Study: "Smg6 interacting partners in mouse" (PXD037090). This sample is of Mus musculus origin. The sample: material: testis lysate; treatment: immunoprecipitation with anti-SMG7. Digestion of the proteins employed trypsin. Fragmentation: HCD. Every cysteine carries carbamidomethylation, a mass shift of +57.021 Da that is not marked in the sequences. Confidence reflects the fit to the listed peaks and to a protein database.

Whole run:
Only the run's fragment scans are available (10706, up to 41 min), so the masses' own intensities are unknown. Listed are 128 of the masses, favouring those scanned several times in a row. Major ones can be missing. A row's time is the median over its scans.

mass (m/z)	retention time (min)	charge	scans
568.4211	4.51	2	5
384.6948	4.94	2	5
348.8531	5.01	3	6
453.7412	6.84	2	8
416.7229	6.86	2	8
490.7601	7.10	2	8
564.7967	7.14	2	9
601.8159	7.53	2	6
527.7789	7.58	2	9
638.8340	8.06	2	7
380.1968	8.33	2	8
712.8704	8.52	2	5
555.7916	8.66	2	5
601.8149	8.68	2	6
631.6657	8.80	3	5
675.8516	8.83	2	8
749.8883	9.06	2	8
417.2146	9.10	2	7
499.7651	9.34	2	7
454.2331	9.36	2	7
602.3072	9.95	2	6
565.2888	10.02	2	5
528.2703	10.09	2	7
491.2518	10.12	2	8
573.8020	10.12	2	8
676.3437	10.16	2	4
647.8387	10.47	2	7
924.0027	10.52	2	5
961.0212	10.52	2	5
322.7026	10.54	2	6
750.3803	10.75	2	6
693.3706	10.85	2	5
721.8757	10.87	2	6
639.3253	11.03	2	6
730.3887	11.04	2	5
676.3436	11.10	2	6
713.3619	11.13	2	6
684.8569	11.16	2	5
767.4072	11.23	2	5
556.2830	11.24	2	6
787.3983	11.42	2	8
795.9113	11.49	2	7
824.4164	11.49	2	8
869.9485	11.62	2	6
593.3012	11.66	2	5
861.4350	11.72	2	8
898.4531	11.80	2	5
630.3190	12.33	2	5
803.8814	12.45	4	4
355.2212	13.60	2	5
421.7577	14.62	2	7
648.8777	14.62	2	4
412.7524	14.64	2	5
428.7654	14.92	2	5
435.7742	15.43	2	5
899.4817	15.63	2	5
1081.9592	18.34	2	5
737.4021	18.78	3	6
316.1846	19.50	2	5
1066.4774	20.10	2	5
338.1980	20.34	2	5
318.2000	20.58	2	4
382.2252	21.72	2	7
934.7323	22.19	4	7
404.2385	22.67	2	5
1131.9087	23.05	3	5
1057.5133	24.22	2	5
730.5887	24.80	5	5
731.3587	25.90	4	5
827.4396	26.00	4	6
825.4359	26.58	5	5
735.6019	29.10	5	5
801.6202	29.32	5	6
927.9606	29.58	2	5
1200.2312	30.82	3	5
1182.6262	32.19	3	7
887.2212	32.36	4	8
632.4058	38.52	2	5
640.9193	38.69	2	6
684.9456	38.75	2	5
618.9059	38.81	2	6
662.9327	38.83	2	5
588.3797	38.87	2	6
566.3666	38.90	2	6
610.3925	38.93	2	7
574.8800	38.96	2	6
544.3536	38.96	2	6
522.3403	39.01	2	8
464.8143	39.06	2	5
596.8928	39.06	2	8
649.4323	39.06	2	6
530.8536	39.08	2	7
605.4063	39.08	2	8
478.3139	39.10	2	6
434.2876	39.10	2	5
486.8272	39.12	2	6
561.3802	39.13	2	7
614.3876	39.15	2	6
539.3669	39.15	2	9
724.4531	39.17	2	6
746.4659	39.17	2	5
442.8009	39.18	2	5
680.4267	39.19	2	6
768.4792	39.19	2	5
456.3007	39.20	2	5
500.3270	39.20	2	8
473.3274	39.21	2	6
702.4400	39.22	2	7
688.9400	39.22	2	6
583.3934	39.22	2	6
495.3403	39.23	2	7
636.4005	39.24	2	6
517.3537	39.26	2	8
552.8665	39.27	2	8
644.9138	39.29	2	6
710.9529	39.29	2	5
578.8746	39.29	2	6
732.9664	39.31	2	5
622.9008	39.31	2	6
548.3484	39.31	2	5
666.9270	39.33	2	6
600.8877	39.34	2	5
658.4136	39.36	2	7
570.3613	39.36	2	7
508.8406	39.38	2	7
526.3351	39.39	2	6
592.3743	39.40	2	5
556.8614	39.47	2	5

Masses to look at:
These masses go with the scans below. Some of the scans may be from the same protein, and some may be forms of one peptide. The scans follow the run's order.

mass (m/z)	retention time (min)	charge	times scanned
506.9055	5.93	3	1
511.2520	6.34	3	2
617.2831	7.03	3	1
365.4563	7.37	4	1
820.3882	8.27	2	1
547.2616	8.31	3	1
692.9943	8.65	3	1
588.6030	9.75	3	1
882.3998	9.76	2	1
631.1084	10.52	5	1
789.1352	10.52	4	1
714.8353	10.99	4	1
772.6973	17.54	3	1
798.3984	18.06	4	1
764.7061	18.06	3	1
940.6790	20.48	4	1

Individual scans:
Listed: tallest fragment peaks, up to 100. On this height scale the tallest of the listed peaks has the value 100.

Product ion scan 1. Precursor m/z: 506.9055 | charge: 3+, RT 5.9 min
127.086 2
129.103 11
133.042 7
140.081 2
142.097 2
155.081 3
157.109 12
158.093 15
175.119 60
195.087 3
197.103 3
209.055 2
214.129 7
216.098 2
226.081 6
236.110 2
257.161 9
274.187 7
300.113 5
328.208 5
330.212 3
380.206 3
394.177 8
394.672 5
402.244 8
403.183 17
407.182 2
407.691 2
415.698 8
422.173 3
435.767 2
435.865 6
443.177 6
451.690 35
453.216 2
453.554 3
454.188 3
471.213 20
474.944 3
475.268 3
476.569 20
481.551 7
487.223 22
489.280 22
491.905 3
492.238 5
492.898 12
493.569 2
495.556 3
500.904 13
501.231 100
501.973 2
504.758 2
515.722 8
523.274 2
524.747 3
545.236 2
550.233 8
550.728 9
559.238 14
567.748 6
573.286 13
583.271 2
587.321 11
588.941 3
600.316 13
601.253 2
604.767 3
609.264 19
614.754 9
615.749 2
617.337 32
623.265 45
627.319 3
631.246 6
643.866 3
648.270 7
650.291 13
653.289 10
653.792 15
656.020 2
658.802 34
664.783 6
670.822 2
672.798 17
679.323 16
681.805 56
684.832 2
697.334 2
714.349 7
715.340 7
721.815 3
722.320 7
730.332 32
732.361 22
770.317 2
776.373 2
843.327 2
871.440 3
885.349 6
Fragment ions:
| m/z | ion |
|---|---|
| 175.119 | y1 |
| 274.187 | y2 |
| 402.244 | y3 |
| 489.280 | y4 |
| 617.337 | y5 |
| 732.361 | y6 |
| 524.747 | y8²⁺ |
| 604.767 | y9²⁺ |
| 653.289 | y10²⁺ |
| 435.865 | y10³⁺ |
| 681.805 | y11²⁺ |
| 214.129 | b2 |
| 471.213 | b4 |
| 236.110 | b4²⁺ |
| 631.246 | b5 |
| 394.177 | b6²⁺ |
| 451.690 | b7²⁺ |
| 515.722 | b8²⁺ |
| 559.238 | b9²⁺ |
| 623.265 | b10²⁺ |
| 672.798 | b11²⁺ |
| 157.109 | y1-H2O |
| 158.093 | y1-NH3 |
| 257.161 | y2-NH3 |
| 600.316 | y5-NH3 |
| 714.349 | y6-H2O |
| 715.340 | y6-NH3 |
| 871.440 | y7-NH3 |
| 197.103 | b2-NH3 |
| 454.188 | b4-NH3 |
| 770.317 | b6-NH3 |
| 885.349 | b7-NH3 |
| 443.177 | b7-NH3²⁺ |
| 550.233 | b9-H2O²⁺ |
| 550.728 | b9-NH3²⁺ |
| 614.754 | b10-NH3²⁺ |
| 500.904 | parent-H2O³⁺ |
| 501.231 | parent-NH3³⁺ |
| 127.086 | internal-GP-CO |
| 155.081 | internal-GP |
| 216.098 | internal-QS |
| 487.223 | internal-RDQS |
| 133.042 | imm(C(cam)) |
| 653.792 | y10²⁺ iso1 |
Top hit: RGPCCRDQSQVR
Est. probability: 99%
Other contenders: none found

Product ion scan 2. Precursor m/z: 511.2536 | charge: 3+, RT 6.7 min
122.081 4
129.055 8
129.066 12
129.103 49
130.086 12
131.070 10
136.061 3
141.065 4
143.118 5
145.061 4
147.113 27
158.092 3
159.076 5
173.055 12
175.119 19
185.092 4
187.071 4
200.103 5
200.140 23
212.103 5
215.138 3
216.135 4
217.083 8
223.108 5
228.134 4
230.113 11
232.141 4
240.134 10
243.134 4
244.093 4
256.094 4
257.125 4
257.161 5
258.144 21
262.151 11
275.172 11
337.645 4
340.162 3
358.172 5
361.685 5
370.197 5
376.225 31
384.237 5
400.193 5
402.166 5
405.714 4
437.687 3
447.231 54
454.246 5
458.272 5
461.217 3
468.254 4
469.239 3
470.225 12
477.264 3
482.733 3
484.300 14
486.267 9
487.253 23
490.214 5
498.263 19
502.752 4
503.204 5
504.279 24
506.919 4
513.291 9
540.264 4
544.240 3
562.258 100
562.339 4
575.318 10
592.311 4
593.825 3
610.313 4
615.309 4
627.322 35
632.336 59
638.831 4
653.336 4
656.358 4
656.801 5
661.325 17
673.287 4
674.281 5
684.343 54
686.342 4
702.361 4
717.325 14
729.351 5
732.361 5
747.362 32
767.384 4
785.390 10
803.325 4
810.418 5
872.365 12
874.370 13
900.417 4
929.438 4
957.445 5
Fragment ions:
| m/z | ion |
|---|---|
| 147.113 | y1 |
| 275.172 | y2 |
| 376.225 | y3 |
| 504.279 | y4 |
| 575.318 | y5 |
| 632.336 | y6 |
| 747.362 | y7 |
| 228.134 | b2 |
| 384.237 | b3 |
| 627.322 | b6 |
| 684.343 | b7 |
| 785.390 | b8 |
| 900.417 | b9 |
| 957.445 | b10 |
| 129.103 | y1-H2O |
| 130.086 | y1-NH3 |
| 257.161 | y2-H2O |
| 258.144 | y2-NH3 |
| 486.267 | y4-H2O |
| 487.253 | y4-NH3 |
| 615.309 | y6-NH3 |
| 729.351 | y7-H2O |
| 767.384 | b8-H2O |
| 470.225 | b10-H2O²⁺ |
| 200.140 | a2 |
| 244.093 | internal-GAN[Deamidated] |
| 257.125 | internal-GAQ |
| 340.162 | internal-QTQ-H2O |
| 358.172 | internal-QTQ |
| 400.193 | internal-RGAN[Deamidated] |
Top hit: NLRGAN[Deamidated]GTDGAQTQK
Est. probability: 98%
Other contenders: none found

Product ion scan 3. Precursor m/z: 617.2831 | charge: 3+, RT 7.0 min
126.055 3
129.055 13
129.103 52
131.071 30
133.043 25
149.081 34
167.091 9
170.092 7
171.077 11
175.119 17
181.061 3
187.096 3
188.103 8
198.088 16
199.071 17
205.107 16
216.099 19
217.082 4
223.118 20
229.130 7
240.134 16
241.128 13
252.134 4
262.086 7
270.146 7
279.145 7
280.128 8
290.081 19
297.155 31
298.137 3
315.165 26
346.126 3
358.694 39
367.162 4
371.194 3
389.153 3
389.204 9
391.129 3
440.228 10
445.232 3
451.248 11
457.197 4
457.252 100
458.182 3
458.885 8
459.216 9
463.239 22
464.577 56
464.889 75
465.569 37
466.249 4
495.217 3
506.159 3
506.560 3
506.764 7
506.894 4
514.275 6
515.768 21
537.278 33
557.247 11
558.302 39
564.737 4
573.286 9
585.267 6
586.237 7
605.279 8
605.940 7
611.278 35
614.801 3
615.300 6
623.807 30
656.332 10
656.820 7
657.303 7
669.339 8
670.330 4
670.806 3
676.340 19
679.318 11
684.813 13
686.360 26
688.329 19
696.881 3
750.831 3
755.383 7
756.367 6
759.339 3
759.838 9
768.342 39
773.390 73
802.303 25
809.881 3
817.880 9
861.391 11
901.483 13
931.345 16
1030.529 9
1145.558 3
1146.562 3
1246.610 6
Fragment ions:
| m/z | ion |
|---|---|
| 175.119 | y1 |
| 457.252 | y4 |
| 229.130 | y4²⁺ |
| 558.302 | y5 |
| 686.360 | y6 |
| 773.390 | y7 |
| 901.483 | y8 |
| 451.248 | y8²⁺ |
| 1030.529 | y9 |
| 515.768 | y9²⁺ |
| 1145.558 | y10 |
| 573.286 | y10²⁺ |
| 1246.610 | y11 |
| 623.807 | y11²⁺ |
| 688.329 | y12²⁺ |
| 768.342 | y13²⁺ |
| 817.880 | y14²⁺ |
| 861.391 | y15²⁺ |
| 216.099 | b2 |
| 315.165 | b3 |
| 440.228 | y4-NH3 |
| 669.339 | y6-NH3 |
| 755.383 | y7-H2O |
| 756.367 | y7-NH3 |
| 506.764 | y9-H2O²⁺ |
| 614.801 | y11-H2O²⁺ |
| 615.300 | y11-NH3²⁺ |
| 679.318 | y12-H2O²⁺ |
| 759.339 | y13-H2O²⁺ |
| 759.838 | y13-NH3²⁺ |
| 198.088 | b2-H2O |
| 199.071 | b2-NH3 |
| 297.155 | b3-H2O |
| 298.137 | b3-NH3 |
| 586.237 | b5-H2O |
| 802.303 | b7-H2O |
| 931.345 | b8-H2O |
| 188.103 | a2 |
| 611.278 | parent-H2O³⁺ |
| 217.082 | internal-TD |
| 262.086 | internal-CE-CO |
| 290.081 | internal-CE |
| 346.126 | internal-ETD |
| 391.129 | internal-CET |
| 506.159 | internal-CETD |
| 133.043 | imm(C(cam)) |
| 1146.562 | y10 iso1 |
Top hit: QSVCETDEKSQTPGQR
Est. probability: 99%
Other contenders: none found

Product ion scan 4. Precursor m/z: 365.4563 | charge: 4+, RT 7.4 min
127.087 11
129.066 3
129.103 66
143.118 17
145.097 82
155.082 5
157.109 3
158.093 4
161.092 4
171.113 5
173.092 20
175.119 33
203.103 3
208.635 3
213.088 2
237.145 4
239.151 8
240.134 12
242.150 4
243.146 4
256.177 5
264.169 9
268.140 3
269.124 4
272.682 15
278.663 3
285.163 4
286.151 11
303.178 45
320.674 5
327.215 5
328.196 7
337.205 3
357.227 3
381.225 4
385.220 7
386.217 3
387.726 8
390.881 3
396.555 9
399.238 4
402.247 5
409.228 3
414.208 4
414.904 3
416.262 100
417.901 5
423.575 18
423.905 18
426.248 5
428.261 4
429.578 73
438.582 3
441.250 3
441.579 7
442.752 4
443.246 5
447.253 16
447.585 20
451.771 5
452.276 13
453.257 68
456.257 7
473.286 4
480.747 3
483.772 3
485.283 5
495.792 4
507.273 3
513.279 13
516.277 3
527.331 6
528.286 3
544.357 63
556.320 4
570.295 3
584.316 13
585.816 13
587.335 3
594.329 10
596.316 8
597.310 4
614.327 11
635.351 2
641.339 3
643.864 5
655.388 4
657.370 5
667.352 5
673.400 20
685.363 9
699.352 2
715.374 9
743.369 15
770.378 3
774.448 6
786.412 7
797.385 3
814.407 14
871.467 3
Fragment ions:
| m/z | ion |
|---|---|
| 175.119 | y1 |
| 303.178 | y2 |
| 416.262 | y3 |
| 208.635 | y3²⁺ |
| 544.357 | y4 |
| 272.682 | y4²⁺ |
| 673.400 | y5 |
| 337.205 | y5²⁺ |
| 774.448 | y6 |
| 387.726 | y6²⁺ |
| 516.277 | y8²⁺ |
| 594.329 | y9²⁺ |
| 396.555 | y9³⁺ |
| 643.864 | y10²⁺ |
| 429.578 | y10³⁺ |
| 453.257 | y11³⁺ |
| 173.092 | b2 |
| 428.261 | b4 |
| 685.363 | b6 |
| 786.412 | b7 |
| 386.217 | b10³⁺ |
| 157.109 | y1-H2O |
| 158.093 | y1-NH3 |
| 286.151 | y2-NH3 |
| 399.238 | y3-NH3 |
| 527.331 | y4-NH3 |
| 264.169 | y4-NH3²⁺ |
| 655.388 | y5-H2O |
| 328.196 | y5-H2O²⁺ |
| 442.752 | y7-H2O²⁺ |
| 443.246 | y7-NH3²⁺ |
| 507.273 | y8-H2O²⁺ |
| 585.816 | y9-NH3²⁺ |
| 635.351 | y10-NH3²⁺ |
| 155.082 | b2-H2O |
| 667.352 | b6-H2O |
| 145.097 | a2 |
| 657.370 | a6 |
| 143.118 | internal-AV-CO |
| 171.113 | internal-AV |
| 242.150 | internal-LQ |
| 256.177 | internal-VR |
| 327.215 | internal-AVR |
| 385.220 | internal-VRE |
| 414.208 | internal-REQ |
| 456.257 | internal-AVRE |
| 513.279 | internal-VREQ |
Top hit: TAVREQTEKLQR
Est. probability: 99%
Other contenders: none found

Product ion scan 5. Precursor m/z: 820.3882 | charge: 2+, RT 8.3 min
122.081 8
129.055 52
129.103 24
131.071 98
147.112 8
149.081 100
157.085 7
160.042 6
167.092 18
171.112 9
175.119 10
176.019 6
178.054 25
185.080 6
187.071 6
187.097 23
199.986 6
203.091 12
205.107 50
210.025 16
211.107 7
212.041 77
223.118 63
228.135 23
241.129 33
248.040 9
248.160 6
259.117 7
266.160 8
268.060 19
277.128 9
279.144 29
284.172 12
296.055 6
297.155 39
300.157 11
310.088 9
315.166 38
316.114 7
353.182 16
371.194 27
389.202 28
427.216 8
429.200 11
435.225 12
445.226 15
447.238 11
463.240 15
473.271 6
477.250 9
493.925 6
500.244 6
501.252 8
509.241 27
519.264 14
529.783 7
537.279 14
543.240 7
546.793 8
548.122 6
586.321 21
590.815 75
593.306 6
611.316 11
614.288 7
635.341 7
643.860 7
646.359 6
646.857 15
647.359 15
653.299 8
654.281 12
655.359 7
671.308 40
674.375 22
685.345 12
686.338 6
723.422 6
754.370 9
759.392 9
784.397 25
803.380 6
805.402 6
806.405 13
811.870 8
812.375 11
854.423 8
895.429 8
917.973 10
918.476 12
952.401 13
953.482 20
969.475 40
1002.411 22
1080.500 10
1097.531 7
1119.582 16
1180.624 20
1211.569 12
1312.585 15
Fragment ions:
| m/z | ion |
|---|---|
| 147.112 | y1 |
| 284.172 | y2 |
| 500.244 | y4 |
| 614.288 | y5 |
| 784.397 | y7 |
| 1097.531 | y10 |
| 1211.569 | y11 |
| 171.112 | b2 |
| 300.157 | b3 |
| 429.200 | b4 |
| 543.240 | b5 |
| 671.308 | b6 |
| 969.475 | b9 |
| 129.103 | y1-H2O |
| 266.160 | y2-H2O |
| 895.429 | y8-NH3 |
| 1080.500 | y10-NH3 |
| 653.299 | b6-H2O |
| 654.281 | b6-NH3 |
| 811.870 | parent-NH3²⁺ |
| 812.375 | parent-NH3²⁺ iso1 |
Top hit: LGEENQGQLGNESHK
Est. probability: 90%
Other contenders: none found

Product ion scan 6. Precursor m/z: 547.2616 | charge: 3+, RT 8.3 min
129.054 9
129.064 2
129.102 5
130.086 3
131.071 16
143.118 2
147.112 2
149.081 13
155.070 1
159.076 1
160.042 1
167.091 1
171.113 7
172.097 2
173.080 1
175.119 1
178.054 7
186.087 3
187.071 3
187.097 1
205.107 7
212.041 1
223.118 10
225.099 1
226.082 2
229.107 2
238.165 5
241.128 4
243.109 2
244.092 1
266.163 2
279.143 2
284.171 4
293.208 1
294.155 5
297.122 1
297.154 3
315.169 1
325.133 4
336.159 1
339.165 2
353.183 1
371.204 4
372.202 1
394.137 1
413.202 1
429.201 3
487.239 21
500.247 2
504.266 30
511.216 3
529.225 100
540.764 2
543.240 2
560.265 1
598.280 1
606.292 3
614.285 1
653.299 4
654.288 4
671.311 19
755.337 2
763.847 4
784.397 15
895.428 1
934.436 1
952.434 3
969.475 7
Same neutral mass as scan 5, in a different charge state and at about the same time. Shared peaks include scan 5's b4, b5, b9, y1, y2, y4, y5 and y7.
Fragment ions:
| m/z | ion |
|---|---|
| 147.112 | y1 |
| 284.171 | y2 |
| 371.204 | y3 |
| 500.247 | y4 |
| 614.285 | y5 |
| 336.159 | y6²⁺ |
| 784.397 | y7 |
| 606.292 | y11²⁺ |
| 763.847 | y14²⁺ |
| 171.113 | b2 |
| 429.201 | b4 |
| 543.240 | b5 |
| 969.475 | b9 |
| 129.102 | y1-H2O |
| 130.086 | y1-NH3 |
| 266.163 | y2-H2O |
| 654.288 | y6-NH3 |
| 895.428 | y8-NH3 |
| 540.764 | y10-NH3²⁺ |
| 755.337 | y14-NH3²⁺ |
| 952.434 | b9-NH3 |
| 143.118 | a2 |
Top hit: LGEENQGQLGNESHK
Est. probability: 99%
Other contenders: none found

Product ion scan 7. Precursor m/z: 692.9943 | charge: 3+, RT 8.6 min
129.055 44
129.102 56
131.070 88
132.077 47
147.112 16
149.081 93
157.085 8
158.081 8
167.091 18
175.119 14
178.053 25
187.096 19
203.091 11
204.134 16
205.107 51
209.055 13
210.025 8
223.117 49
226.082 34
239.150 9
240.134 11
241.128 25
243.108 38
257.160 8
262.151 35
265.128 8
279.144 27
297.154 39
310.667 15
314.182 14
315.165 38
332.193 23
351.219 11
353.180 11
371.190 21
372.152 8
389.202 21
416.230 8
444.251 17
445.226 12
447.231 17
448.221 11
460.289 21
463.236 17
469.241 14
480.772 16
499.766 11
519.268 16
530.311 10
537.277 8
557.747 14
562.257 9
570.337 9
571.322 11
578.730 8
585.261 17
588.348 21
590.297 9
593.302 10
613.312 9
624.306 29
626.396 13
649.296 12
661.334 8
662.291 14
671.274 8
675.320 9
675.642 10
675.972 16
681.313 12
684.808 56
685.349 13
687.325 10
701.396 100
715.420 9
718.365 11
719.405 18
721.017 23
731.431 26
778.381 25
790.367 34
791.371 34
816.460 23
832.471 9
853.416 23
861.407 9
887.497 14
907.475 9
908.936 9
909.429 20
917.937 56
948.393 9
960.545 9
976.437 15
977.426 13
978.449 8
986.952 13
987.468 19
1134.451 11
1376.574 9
Fragment ions:
| m/z | ion |
|---|---|
| 147.112 | y1 |
| 204.134 | y2 |
| 332.193 | y3 |
| 460.289 | y4 |
| 588.348 | y5 |
| 351.219 | y6²⁺ |
| 816.460 | y7 |
| 887.497 | y8 |
| 444.251 | y8²⁺ |
| 853.416 | y15²⁺ |
| 917.937 | y16²⁺ |
| 243.108 | b2 |
| 372.152 | b3 |
| 129.102 | y1-H2O |
| 314.182 | y3-H2O |
| 315.165 | y3-NH3 |
| 571.322 | y5-NH3 |
| 908.936 | y16-H2O²⁺ |
| 909.429 | y16-NH3²⁺ |
| 226.082 | b2-NH3 |
| 687.325 | parent-NH3³⁺ |
Top hit: NQENFRDGNDADIQKQGK
Est. probability: 99%
Other contenders: none found

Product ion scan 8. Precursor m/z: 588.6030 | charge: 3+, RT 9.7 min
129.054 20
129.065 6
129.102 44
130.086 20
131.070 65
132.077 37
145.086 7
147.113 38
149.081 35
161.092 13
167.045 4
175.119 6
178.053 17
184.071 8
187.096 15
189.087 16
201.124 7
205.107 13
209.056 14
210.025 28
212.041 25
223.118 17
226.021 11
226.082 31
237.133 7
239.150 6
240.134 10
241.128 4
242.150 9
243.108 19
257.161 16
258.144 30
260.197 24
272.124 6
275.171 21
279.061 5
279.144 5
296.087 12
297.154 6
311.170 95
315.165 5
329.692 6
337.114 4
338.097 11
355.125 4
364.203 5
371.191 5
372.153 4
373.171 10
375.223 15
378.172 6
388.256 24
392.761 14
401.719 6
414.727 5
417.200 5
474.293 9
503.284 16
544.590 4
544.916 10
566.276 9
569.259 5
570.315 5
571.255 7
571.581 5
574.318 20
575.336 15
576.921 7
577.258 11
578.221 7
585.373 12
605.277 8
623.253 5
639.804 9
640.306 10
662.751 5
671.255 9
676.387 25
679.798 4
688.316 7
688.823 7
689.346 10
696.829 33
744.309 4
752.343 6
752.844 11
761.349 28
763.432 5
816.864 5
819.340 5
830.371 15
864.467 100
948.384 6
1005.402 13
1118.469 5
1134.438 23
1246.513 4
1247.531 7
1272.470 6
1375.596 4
Relative to scan 7, this peptide measures about 313.17 Da lighter. Recurring here: that scan's b2, b3 and y1. Shifted by that mass, divided by the ion's charge: that scan's y5 to 275.171 (y2 here), y7 to 503.284 (y4 here), y8 to 574.318 (y5 here), y15²⁺ to 696.829 (y12²⁺ here), y16²⁺ to 761.349 (y13²⁺ here).
Fragment ions:
| m/z | ion |
|---|---|
| 147.113 | y1 |
| 275.171 | y2 |
| 388.256 | y3 |
| 503.284 | y4 |
| 574.318 | y5 |
| 689.346 | y6 |
| 566.276 | y10²⁺ |
| 639.804 | y11²⁺ |
| 696.829 | y12²⁺ |
| 761.349 | y13²⁺ |
| 243.108 | b2 |
| 372.153 | b3 |
| 129.102 | y1-H2O |
| 130.086 | y1-NH3 |
| 257.161 | y2-H2O |
| 258.144 | y2-NH3 |
| 688.316 | y12-NH3²⁺ |
| 752.343 | y13-H2O²⁺ |
| 752.844 | y13-NH3²⁺ |
| 816.864 | y14-NH3²⁺ |
| 226.082 | b2-NH3 |
| 355.125 | b3-NH3 |
| 640.306 | y11²⁺ iso1 |
| 688.823 | y12-NH3²⁺ iso1 |
Top hit: NQENFRDGNDADIQK
Est. probability: 99%
Other contenders: none found

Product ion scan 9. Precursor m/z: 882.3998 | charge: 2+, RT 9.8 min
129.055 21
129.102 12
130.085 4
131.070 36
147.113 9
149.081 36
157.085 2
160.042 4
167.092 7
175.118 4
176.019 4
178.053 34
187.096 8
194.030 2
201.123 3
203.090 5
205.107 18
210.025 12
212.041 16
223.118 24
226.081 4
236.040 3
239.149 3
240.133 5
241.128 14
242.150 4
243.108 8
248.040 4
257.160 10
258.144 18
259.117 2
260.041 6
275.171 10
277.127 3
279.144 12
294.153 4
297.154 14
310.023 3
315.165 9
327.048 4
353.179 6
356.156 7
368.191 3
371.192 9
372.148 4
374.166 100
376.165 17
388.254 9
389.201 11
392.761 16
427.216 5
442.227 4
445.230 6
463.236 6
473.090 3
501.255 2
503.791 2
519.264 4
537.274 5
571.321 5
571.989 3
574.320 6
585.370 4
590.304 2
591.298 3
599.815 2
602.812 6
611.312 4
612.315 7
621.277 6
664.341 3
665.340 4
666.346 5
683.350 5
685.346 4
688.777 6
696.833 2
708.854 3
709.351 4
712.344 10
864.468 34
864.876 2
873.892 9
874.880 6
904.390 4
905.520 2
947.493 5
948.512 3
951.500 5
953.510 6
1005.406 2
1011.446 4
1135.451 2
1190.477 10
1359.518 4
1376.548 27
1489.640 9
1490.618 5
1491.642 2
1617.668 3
The same neutral mass as scan 8, at another charge and at about the same time. The peaks in common include scan 8's b2, b3, y1, y2, y3, y5 and y12²⁺.
Fragment ions:
| m/z | ion |
|---|---|
| 147.113 | y1 |
| 275.171 | y2 |
| 388.254 | y3 |
| 574.320 | y5 |
| 696.833 | y12²⁺ |
| 243.108 | b2 |
| 372.148 | b3 |
| 904.390 | b7 |
| 1190.477 | b10 |
| 1376.548 | b12 |
| 688.777 | b12²⁺ |
| 1489.640 | b13 |
| 1617.668 | b14 |
| 129.102 | y1-H2O |
| 130.085 | y1-NH3 |
| 257.160 | y2-H2O |
| 258.144 | y2-NH3 |
| 226.081 | b2-NH3 |
| 1359.518 | b12-NH3 |
| 873.892 | parent-NH3²⁺ |
Top hit: NQENFRDGNDADIQK
Est. probability: 99%
Other contenders: none found

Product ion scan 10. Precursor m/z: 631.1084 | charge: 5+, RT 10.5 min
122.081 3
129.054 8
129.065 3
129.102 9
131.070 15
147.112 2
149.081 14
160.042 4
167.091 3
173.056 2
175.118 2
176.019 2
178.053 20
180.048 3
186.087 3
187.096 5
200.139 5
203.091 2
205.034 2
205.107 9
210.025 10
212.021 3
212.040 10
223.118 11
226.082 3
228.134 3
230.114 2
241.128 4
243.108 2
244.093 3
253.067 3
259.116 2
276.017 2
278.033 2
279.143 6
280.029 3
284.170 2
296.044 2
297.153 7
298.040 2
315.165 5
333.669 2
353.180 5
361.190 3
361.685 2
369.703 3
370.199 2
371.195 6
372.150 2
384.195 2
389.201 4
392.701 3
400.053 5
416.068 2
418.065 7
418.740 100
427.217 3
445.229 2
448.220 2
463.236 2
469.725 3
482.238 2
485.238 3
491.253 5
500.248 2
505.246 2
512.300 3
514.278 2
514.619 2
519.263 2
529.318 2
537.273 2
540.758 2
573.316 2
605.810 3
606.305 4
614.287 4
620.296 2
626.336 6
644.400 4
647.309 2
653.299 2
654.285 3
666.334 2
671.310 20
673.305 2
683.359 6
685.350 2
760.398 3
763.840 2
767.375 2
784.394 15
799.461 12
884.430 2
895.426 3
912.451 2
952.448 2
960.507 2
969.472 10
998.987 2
Compared with scan 6, this peptide measures about 1511.74 Da heavier. Recurring here: that scan's y1, y2, y4, y5 and y14²⁺.
Fragment ions:
| m/z | ion |
|---|---|
| 147.112 | y1 |
| 284.170 | y2 |
| 500.248 | y4 |
| 614.287 | y5 |
| 671.310 | y6 |
| 912.451 | y8 |
| 969.472 | y9 |
| 485.238 | y9²⁺ |
| 763.840 | y14²⁺ |
| 884.430 | y16²⁺ |
| 998.987 | y18²⁺ |
| 666.334 | y18³⁺ |
| 228.134 | b2 |
| 512.300 | b5 |
| 626.336 | b6 |
| 683.359 | b7 |
| 784.394 | b8 |
| 392.701 | b8²⁺ |
| 129.102 | y1-H2O |
| 482.238 | y4-H2O |
| 653.299 | y6-H2O |
| 654.285 | y6-NH3 |
| 895.426 | y8-NH3 |
| 448.220 | y8-NH3²⁺ |
| 952.448 | y9-NH3 |
| 540.758 | y10-NH3²⁺ |
| 333.669 | b7-NH3²⁺ |
| 767.375 | b8-NH3 |
| 384.195 | b8-NH3²⁺ |
| 469.725 | b10-H2O²⁺ |
| 505.246 | b11-H2O²⁺ |
| 620.296 | b13-NH3²⁺ |
| 200.139 | a2 |
| 243.108 | internal-GAN |
| 244.093 | internal-DGA |
| 372.150 | internal-ENQ |
Top hit: NLRGANGTDGAQTQKLGEENQGQLGNESHK
Est. probability: 99%
Other contenders: none found

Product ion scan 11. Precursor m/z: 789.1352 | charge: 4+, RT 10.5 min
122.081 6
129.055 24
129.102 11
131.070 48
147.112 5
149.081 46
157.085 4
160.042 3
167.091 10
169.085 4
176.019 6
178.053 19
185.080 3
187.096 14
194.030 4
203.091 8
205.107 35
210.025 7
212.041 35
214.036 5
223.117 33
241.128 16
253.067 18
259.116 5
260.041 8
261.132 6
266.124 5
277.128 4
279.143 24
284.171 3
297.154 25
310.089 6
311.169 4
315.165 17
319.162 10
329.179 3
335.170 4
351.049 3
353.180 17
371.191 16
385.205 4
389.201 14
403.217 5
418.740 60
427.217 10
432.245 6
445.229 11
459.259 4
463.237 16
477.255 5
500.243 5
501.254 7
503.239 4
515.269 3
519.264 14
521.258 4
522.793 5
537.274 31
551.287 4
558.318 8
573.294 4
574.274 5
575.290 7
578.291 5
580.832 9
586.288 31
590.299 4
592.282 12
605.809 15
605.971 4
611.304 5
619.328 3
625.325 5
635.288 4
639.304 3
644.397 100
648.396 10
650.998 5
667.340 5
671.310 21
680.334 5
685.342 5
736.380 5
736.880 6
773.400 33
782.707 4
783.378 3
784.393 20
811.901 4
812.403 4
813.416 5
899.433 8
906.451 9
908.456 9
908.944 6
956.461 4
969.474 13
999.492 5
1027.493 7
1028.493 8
Fragment ions:
| m/z | ion |
|---|---|
| 147.112 | y1 |
| 284.171 | y2 |
| 500.243 | y4 |
| 671.310 | y6 |
| 969.474 | y9 |
| 999.492 | y18²⁺ |
| 784.393 | b8 |
| 899.433 | b9 |
| 956.461 | b10 |
| 1027.493 | b11 |
| 813.416 | b16²⁺ |
| 906.451 | b18²⁺ |
| 1028.493 | b20²⁺ |
| 129.102 | y1-H2O |
Top hit: NLRGANGTDGAQTQKLGEEN[Deamidated]QGQLGNESHK at M+1
Est. probability: 45%
Other contenders: NLRGANGTDGAQTQKLGEENQGQLGNESHK at M+2 (40%); something unlisted (15%)

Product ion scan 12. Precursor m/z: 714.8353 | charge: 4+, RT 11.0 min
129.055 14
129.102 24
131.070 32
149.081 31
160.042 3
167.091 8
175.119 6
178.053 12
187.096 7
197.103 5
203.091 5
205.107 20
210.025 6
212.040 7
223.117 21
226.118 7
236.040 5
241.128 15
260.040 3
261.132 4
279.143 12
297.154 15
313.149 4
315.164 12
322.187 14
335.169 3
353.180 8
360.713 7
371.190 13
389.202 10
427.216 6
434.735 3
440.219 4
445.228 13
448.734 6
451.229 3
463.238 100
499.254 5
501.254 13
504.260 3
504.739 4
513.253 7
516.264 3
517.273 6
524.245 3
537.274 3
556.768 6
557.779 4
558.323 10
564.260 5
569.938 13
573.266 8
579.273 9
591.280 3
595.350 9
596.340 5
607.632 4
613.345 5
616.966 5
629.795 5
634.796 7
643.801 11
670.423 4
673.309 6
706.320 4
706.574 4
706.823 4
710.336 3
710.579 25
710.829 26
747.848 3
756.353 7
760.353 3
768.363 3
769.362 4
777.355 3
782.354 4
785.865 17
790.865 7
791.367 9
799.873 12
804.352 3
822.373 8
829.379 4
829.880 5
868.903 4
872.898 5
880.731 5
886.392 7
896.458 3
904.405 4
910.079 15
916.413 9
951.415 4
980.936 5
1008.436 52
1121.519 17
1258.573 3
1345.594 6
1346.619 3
Fragment ions:
| m/z | ion |
|---|---|
| 175.119 | y1 |
| 322.187 | y2 |
| 451.229 | y3 |
| 226.118 | y3²⁺ |
| 822.373 | y6 |
| 951.415 | y7 |
| 1008.436 | y8 |
| 1121.519 | y9 |
| 1258.573 | y10 |
| 629.795 | y10²⁺ |
| 673.309 | y11²⁺ |
| 785.865 | y13²⁺ |
| 524.245 | y13³⁺ |
| 829.379 | y14²⁺ |
| 872.898 | y15²⁺ |
| 916.413 | y16²⁺ |
| 980.936 | y17²⁺ |
| 886.392 | y23³⁺ |
| 910.079 | y24³⁺ |
| 613.345 | b5 |
| 896.458 | b8 |
| 448.734 | b8²⁺ |
| 513.253 | b9²⁺ |
| 556.768 | b10²⁺ |
| 643.801 | b12²⁺ |
| 756.353 | b14²⁺ |
| 799.873 | b15²⁺ |
| 579.273 | b16³⁺ |
| 616.966 | b17³⁺ |
| 777.355 | y13-NH3²⁺ |
| 440.219 | b8-NH3²⁺ |
| 504.739 | b9-NH3²⁺ |
| 591.280 | b11-H2O²⁺ |
| 634.796 | b12-H2O²⁺ |
| 747.848 | b14-NH3²⁺ |
| 790.865 | b15-H2O²⁺ |
| 791.367 | b15-NH3²⁺ |
| 710.336 | parent-H2O⁴⁺ |
| 710.579 | parent-NH3⁴⁺ |
| 313.149 | internal-SPQ |
| 710.829 | parent-NH3⁴⁺ iso1 |
| 829.880 | y14²⁺ iso1 |
Top hit: KAQREPGEESSSPQSHIGENQEEFR
Est. probability: 99%
Other contenders: none found

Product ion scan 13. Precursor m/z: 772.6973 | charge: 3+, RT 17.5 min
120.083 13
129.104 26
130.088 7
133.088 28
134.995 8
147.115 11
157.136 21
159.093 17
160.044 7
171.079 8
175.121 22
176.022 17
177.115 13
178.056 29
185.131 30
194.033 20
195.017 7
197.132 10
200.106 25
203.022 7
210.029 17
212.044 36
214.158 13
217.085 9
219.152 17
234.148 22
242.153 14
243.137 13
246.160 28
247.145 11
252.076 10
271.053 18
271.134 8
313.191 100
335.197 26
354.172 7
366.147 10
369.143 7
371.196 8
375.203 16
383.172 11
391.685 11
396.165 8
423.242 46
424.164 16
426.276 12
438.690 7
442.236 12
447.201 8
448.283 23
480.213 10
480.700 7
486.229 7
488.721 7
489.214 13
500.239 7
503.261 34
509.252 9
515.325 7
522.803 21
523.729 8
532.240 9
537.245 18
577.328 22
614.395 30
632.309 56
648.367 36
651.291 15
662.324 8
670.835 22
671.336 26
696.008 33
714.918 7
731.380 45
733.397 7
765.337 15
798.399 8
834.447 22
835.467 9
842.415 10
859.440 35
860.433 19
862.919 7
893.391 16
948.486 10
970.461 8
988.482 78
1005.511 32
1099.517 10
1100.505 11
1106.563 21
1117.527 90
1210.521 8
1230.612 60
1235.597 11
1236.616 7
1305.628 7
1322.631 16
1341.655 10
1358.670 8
Fragment ions:
| m/z | ion |
|---|---|
| 147.115 | y1 |
| 234.148 | y2 |
| 335.197 | y3 |
| 448.283 | y4 |
| 577.328 | y5 |
| 648.367 | y6 |
| 834.447 | y7 |
| 948.486 | y8 |
| 1005.511 | y9 |
| 503.261 | y9²⁺ |
| 1106.563 | y10 |
| 1235.597 | y11 |
| 1322.631 | y12 |
| 424.164 | b4 |
| 537.245 | b5 |
| 651.291 | b6 |
| 765.337 | b7 |
| 383.172 | b7²⁺ |
| 893.391 | b8 |
| 447.201 | b8²⁺ |
| 1210.521 | b11 |
| 129.104 | y1-H2O |
| 130.088 | y1-NH3 |
| 159.093 | y3-H2O²⁺ |
| 988.482 | y9-NH3 |
| 1305.628 | y12-NH3 |
| 438.690 | b8-NH3²⁺ |
| 488.721 | b9-H2O²⁺ |
| 489.214 | b9-NH3²⁺ |
| 532.240 | b10-H2O²⁺ |
| 396.165 | a4 |
| 509.252 | a5 |
Top hit: GNDHINNQTSETGNWAELTSK
Est. probability: 90%
Other contenders: none found
Apparently also in the isolation window: IAQLEEQVEQEAR (2+, m/z 771.90): y1 175.121, b2 185.131, y2 246.160, b3 313.191, y3 375.203, b4 426.276, y5 632.309, y6 731.380, y7 859.440, y9 1117.527, y10 1230.612, y11 1358.670

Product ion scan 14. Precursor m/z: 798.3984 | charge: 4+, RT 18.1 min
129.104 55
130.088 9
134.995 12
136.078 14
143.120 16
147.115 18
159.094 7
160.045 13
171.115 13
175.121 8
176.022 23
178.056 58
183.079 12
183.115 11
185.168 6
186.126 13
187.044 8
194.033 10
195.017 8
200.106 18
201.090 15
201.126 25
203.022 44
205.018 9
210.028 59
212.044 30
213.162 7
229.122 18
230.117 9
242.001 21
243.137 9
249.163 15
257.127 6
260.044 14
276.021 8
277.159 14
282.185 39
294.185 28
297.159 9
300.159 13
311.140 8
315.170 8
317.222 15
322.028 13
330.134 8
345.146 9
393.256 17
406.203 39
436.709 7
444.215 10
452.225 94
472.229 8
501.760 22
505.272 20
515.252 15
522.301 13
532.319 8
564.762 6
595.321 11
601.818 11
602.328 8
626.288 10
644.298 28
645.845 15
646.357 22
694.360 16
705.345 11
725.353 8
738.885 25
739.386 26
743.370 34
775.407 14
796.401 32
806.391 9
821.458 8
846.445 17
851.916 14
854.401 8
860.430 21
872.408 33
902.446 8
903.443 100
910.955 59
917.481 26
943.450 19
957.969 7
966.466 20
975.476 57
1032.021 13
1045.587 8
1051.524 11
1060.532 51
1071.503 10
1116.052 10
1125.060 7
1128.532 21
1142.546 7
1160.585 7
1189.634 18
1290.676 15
Fragment ions:
| m/z | ion |
|---|---|
| 147.115 | y1 |
| 317.222 | y3 |
| 532.319 | y5 |
| 646.357 | y6 |
| 775.407 | y7 |
| 846.445 | y8 |
| 917.481 | y9 |
| 1045.587 | y10 |
| 1189.634 | y12 |
| 595.321 | y12²⁺ |
| 1290.676 | y13 |
| 645.845 | y13²⁺ |
| 738.885 | y14²⁺ |
| 796.401 | y15²⁺ |
| 860.430 | y16²⁺ |
| 910.955 | y17²⁺ |
| 975.476 | y18²⁺ |
| 1032.021 | y19²⁺ |
| 1060.532 | y20²⁺ |
| 186.126 | b2 |
| 315.170 | b3 |
| 444.215 | b4 |
| 515.252 | b5 |
| 644.298 | b6 |
| 743.370 | b7 |
| 872.408 | b8 |
| 436.709 | b8²⁺ |
| 943.450 | b9 |
| 472.229 | b9²⁺ |
| 1071.503 | b10 |
| 1128.532 | b11 |
| 129.104 | y1-H2O |
| 130.088 | y1-NH3 |
| 851.916 | y16-NH3²⁺ |
| 902.446 | y17-NH3²⁺ |
| 966.466 | y18-H2O²⁺ |
| 1051.524 | y20-H2O²⁺ |
| 1116.052 | y21-NH3²⁺ |
| 297.159 | b3-H2O |
| 626.288 | b6-H2O |
| 725.353 | b7-H2O |
| 854.401 | b8-H2O |
| 143.120 | internal-GL-CO |
| 171.115 | internal-GL |
| 183.079 | internal-EA-H2O |
| 200.106 | internal-AQ |
| 201.090 | internal-EA |
| 201.126 | internal-EV-CO |
| 229.122 | internal-EV |
| 230.117 | internal-TQ |
| 243.137 | internal-LE |
| 257.127 | internal-AQG |
| 300.159 | internal-AEV |
| 330.134 | internal-EEA |
| 345.146 | internal-TQD |
| 159.094 | imm(W) |
| 739.386 | y14²⁺ iso1 |
Top hit: GKEEAEVEAQGLETQDWTGSKAAENSQGLK
Est. probability: 90%
Other contenders: none found

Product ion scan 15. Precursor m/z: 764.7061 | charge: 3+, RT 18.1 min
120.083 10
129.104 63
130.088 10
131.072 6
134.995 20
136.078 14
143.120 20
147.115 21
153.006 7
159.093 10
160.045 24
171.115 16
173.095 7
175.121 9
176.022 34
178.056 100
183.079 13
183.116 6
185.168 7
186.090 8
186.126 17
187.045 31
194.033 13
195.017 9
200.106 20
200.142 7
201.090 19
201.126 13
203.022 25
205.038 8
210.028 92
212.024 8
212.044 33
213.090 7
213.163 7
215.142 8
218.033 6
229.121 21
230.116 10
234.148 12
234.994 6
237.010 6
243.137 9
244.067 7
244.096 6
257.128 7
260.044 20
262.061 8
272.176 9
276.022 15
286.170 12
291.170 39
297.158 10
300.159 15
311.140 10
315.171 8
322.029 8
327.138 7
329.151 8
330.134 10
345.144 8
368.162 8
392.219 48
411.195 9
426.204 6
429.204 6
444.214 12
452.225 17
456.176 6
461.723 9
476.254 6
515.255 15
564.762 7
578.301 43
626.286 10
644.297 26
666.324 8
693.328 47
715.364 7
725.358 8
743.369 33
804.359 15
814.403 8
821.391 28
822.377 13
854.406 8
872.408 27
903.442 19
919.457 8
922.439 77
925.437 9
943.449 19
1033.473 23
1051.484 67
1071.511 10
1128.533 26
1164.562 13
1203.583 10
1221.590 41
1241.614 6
Compared with scan 14, the neutral mass is about 898.47 Da lighter. The peaks in common include that scan's b5, b6, b7, b8, b9, b10, b11 and y1. Moved by the same mass, divided by the ion's charge: scan 14's y12 to 291.170 (y3 here), y16²⁺ to 411.195 (y7²⁺ here), y17²⁺ to 461.723 (y8²⁺ here).
Fragment ions:
| m/z | ion |
|---|---|
| 147.115 | y1 |
| 234.148 | y2 |
| 291.170 | y3 |
| 392.219 | y4 |
| 578.301 | y5 |
| 693.328 | y6 |
| 821.391 | y7 |
| 411.195 | y7²⁺ |
| 922.439 | y8 |
| 461.723 | y8²⁺ |
| 1051.484 | y9 |
| 1164.562 | y10 |
| 1221.590 | y11 |
| 186.126 | b2 |
| 315.171 | b3 |
| 444.214 | b4 |
| 515.255 | b5 |
| 644.297 | b6 |
| 743.369 | b7 |
| 872.408 | b8 |
| 943.449 | b9 |
| 1071.511 | b10 |
| 1128.533 | b11 |
| 1241.614 | b12 |
| 129.104 | y1-H2O |
| 130.088 | y1-NH3 |
| 804.359 | y7-NH3 |
| 1033.473 | y9-H2O |
| 1203.583 | y11-H2O |
| 666.324 | y12-H2O²⁺ |
| 297.158 | b3-H2O |
| 426.204 | b4-H2O |
| 626.286 | b6-H2O |
| 725.358 | b7-H2O |
| 854.406 | b8-H2O |
| 925.437 | b9-H2O |
| 143.120 | internal-GL-CO |
| 171.115 | internal-GL |
| 173.095 | internal-EA-CO |
| 183.079 | internal-EA-H2O |
| 186.090 | internal-QG |
| 200.106 | internal-AQ |
| 201.090 | internal-EA |
| 201.126 | internal-EV-CO |
| 215.142 | internal-LE-CO |
| 229.121 | internal-EV |
| 230.116 | internal-TQ |
| 243.137 | internal-LE |
| 244.096 | internal-QD |
| 257.128 | internal-AQG |
| 300.159 | internal-AEV |
| 311.140 | internal-EAQ-H2O |
| 329.151 | internal-EAQ |
| 330.134 | internal-EEA |
| 345.144 | internal-TQD |
| 429.204 | internal-EAEV |
| 159.093 | imm(W) |
Top hit: GKEEAEVEAQGLETQDWTGSK
Est. probability: 90%
Other contenders: none found

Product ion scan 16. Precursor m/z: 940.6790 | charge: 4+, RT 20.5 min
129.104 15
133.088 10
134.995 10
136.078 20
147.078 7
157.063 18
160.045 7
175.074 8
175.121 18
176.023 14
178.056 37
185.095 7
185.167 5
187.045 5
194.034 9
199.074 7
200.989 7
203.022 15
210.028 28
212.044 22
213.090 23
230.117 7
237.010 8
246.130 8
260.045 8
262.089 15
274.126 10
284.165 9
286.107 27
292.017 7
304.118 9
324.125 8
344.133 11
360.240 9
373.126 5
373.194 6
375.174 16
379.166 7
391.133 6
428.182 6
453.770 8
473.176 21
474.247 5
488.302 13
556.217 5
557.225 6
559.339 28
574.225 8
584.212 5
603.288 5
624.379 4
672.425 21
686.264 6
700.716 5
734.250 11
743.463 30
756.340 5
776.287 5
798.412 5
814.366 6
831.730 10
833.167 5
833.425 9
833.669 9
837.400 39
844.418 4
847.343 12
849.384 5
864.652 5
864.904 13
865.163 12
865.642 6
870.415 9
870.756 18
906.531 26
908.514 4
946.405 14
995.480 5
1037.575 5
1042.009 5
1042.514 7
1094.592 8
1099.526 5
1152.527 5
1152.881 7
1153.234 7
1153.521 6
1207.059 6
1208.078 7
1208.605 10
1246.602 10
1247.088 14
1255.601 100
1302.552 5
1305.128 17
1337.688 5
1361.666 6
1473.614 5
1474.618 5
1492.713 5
Fragment ions:
| m/z | ion |
|---|---|
| 175.121 | y1 |
| 360.240 | y3 |
| 488.302 | y4 |
| 559.339 | y5 |
| 672.425 | y6 |
| 743.463 | y7 |
| 906.531 | y8 |
| 453.770 | y8²⁺ |
| 1037.575 | y9 |
| 1094.592 | y10 |
| 1337.688 | y12 |
| 1042.009 | y18²⁺ |
| 1099.526 | y19²⁺ |
| 1207.059 | y21²⁺ |
| 1255.601 | y22²⁺ |
| 837.400 | y22³⁺ |
| 1305.128 | y23²⁺ |
| 870.415 | y23³⁺ |
| 1361.666 | y24²⁺ |
| 1152.527 | y30³⁺ |
| 864.652 | y30⁴⁺ |
| 175.074 | b2 |
| 304.118 | b3 |
| 776.287 | b7 |
| 1246.602 | y22-H2O²⁺ |
| 1247.088 | y22-NH3²⁺ |
| 157.063 | b2-H2O |
| 286.107 | b3-H2O |
| 147.078 | a2 |
| 185.095 | internal-PS |
| 213.090 | internal-PD |
| 246.130 | internal-CI-CO |
| 262.089 | internal-TC |
| 274.126 | internal-CI |
| 284.165 | internal-VPS |
| 344.133 | internal-PDM |
| 373.126 | internal-ETC-H2O |
| 373.194 | internal-CIV |
| 375.174 | internal-TCI |
| 391.133 | internal-ETC |
| 428.182 | internal-PSQD |
| 473.176 | internal-EPDM |
| 474.247 | internal-TCIV |
| 557.225 | internal-PSQDE |
| 574.225 | internal-PDMET |
| 136.078 | imm(Y) |
| 864.904 | y30⁴⁺ iso1 |
| 870.756 | y23³⁺ iso1 |
| 1042.514 | y18²⁺ iso1 |
Top hit: SSEPDMETCIVPSQDEEKTEEENGMYALAQGKR at M+1
Est. probability: 99%
Other contenders: none found

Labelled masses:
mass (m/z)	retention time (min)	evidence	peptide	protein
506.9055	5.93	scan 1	RGPCCRDQSQVR	RIKEN cDNA 4930407I10 gene (D3Z5T8)
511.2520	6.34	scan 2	NLRGAN[Deamidated]GTDGAQTQK	RIKEN cDNA 4930407I10 gene (D3Z5T8)
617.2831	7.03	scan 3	QSVCETDEKSQTPGQR	RIKEN cDNA 4930407I10 gene (D3Z5T8)
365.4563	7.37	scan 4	TAVREQTEKLQR	RIKEN cDNA 4930407I10 gene (D3Z5T8)
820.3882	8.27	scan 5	LGEENQGQLGNESHK	RIKEN cDNA 4930407I10 gene (D3Z5T8)
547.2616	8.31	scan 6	LGEENQGQLGNESHK	RIKEN cDNA 4930407I10 gene (D3Z5T8)
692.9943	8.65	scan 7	NQENFRDGNDADIQKQGK	RIKEN cDNA 4930407I10 gene (D3Z5T8)
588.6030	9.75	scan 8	NQENFRDGNDADIQK	RIKEN cDNA 4930407I10 gene (D3Z5T8)
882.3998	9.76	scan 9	NQENFRDGNDADIQK	RIKEN cDNA 4930407I10 gene (D3Z5T8)
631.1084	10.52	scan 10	NLRGANGTDGAQTQKLGEENQGQLGNESHK	RIKEN cDNA 4930407I10 gene (D3Z5T8)
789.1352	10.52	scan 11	NLRGANGTDGAQTQKLGEEN[Deamidated]QGQLGNESHK at M+1 (uncertain)	RIKEN cDNA 4930407I10 gene (D3Z5T8)
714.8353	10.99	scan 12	KAQREPGEESSSPQSHIGENQEEFR	RIKEN cDNA 4930407I10 gene (D3Z5T8)
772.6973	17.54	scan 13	GNDHINNQTSETGNWAELTSK	RIKEN cDNA 4930407I10 gene (D3Z5T8)
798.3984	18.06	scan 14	GKEEAEVEAQGLETQDWTGSKAAENSQGLK	RIKEN cDNA 4930407I10 gene (D3Z5T8)
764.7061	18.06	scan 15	GKEEAEVEAQGLETQDWTGSK	RIKEN cDNA 4930407I10 gene (D3Z5T8)
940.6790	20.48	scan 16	SSEPDMETCIVPSQDEEKTEEENGMYALAQGKR at M+1	RIKEN cDNA 4930407I10 gene (D3Z5T8)

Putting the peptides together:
- Scans 1, 2, 3, 4, 5, 6, 7, 8, 9, 10, 11, 12, 13, 14, 15 and 16: 13 peptides of RIKEN cDNA 4930407I10 gene (4930407I10Rik, D3Z5T8). These scans cover residues 347-383, 416-445, 584-595, 631-693, 708-728, 896-913 and 937-952 of its 1512 residues.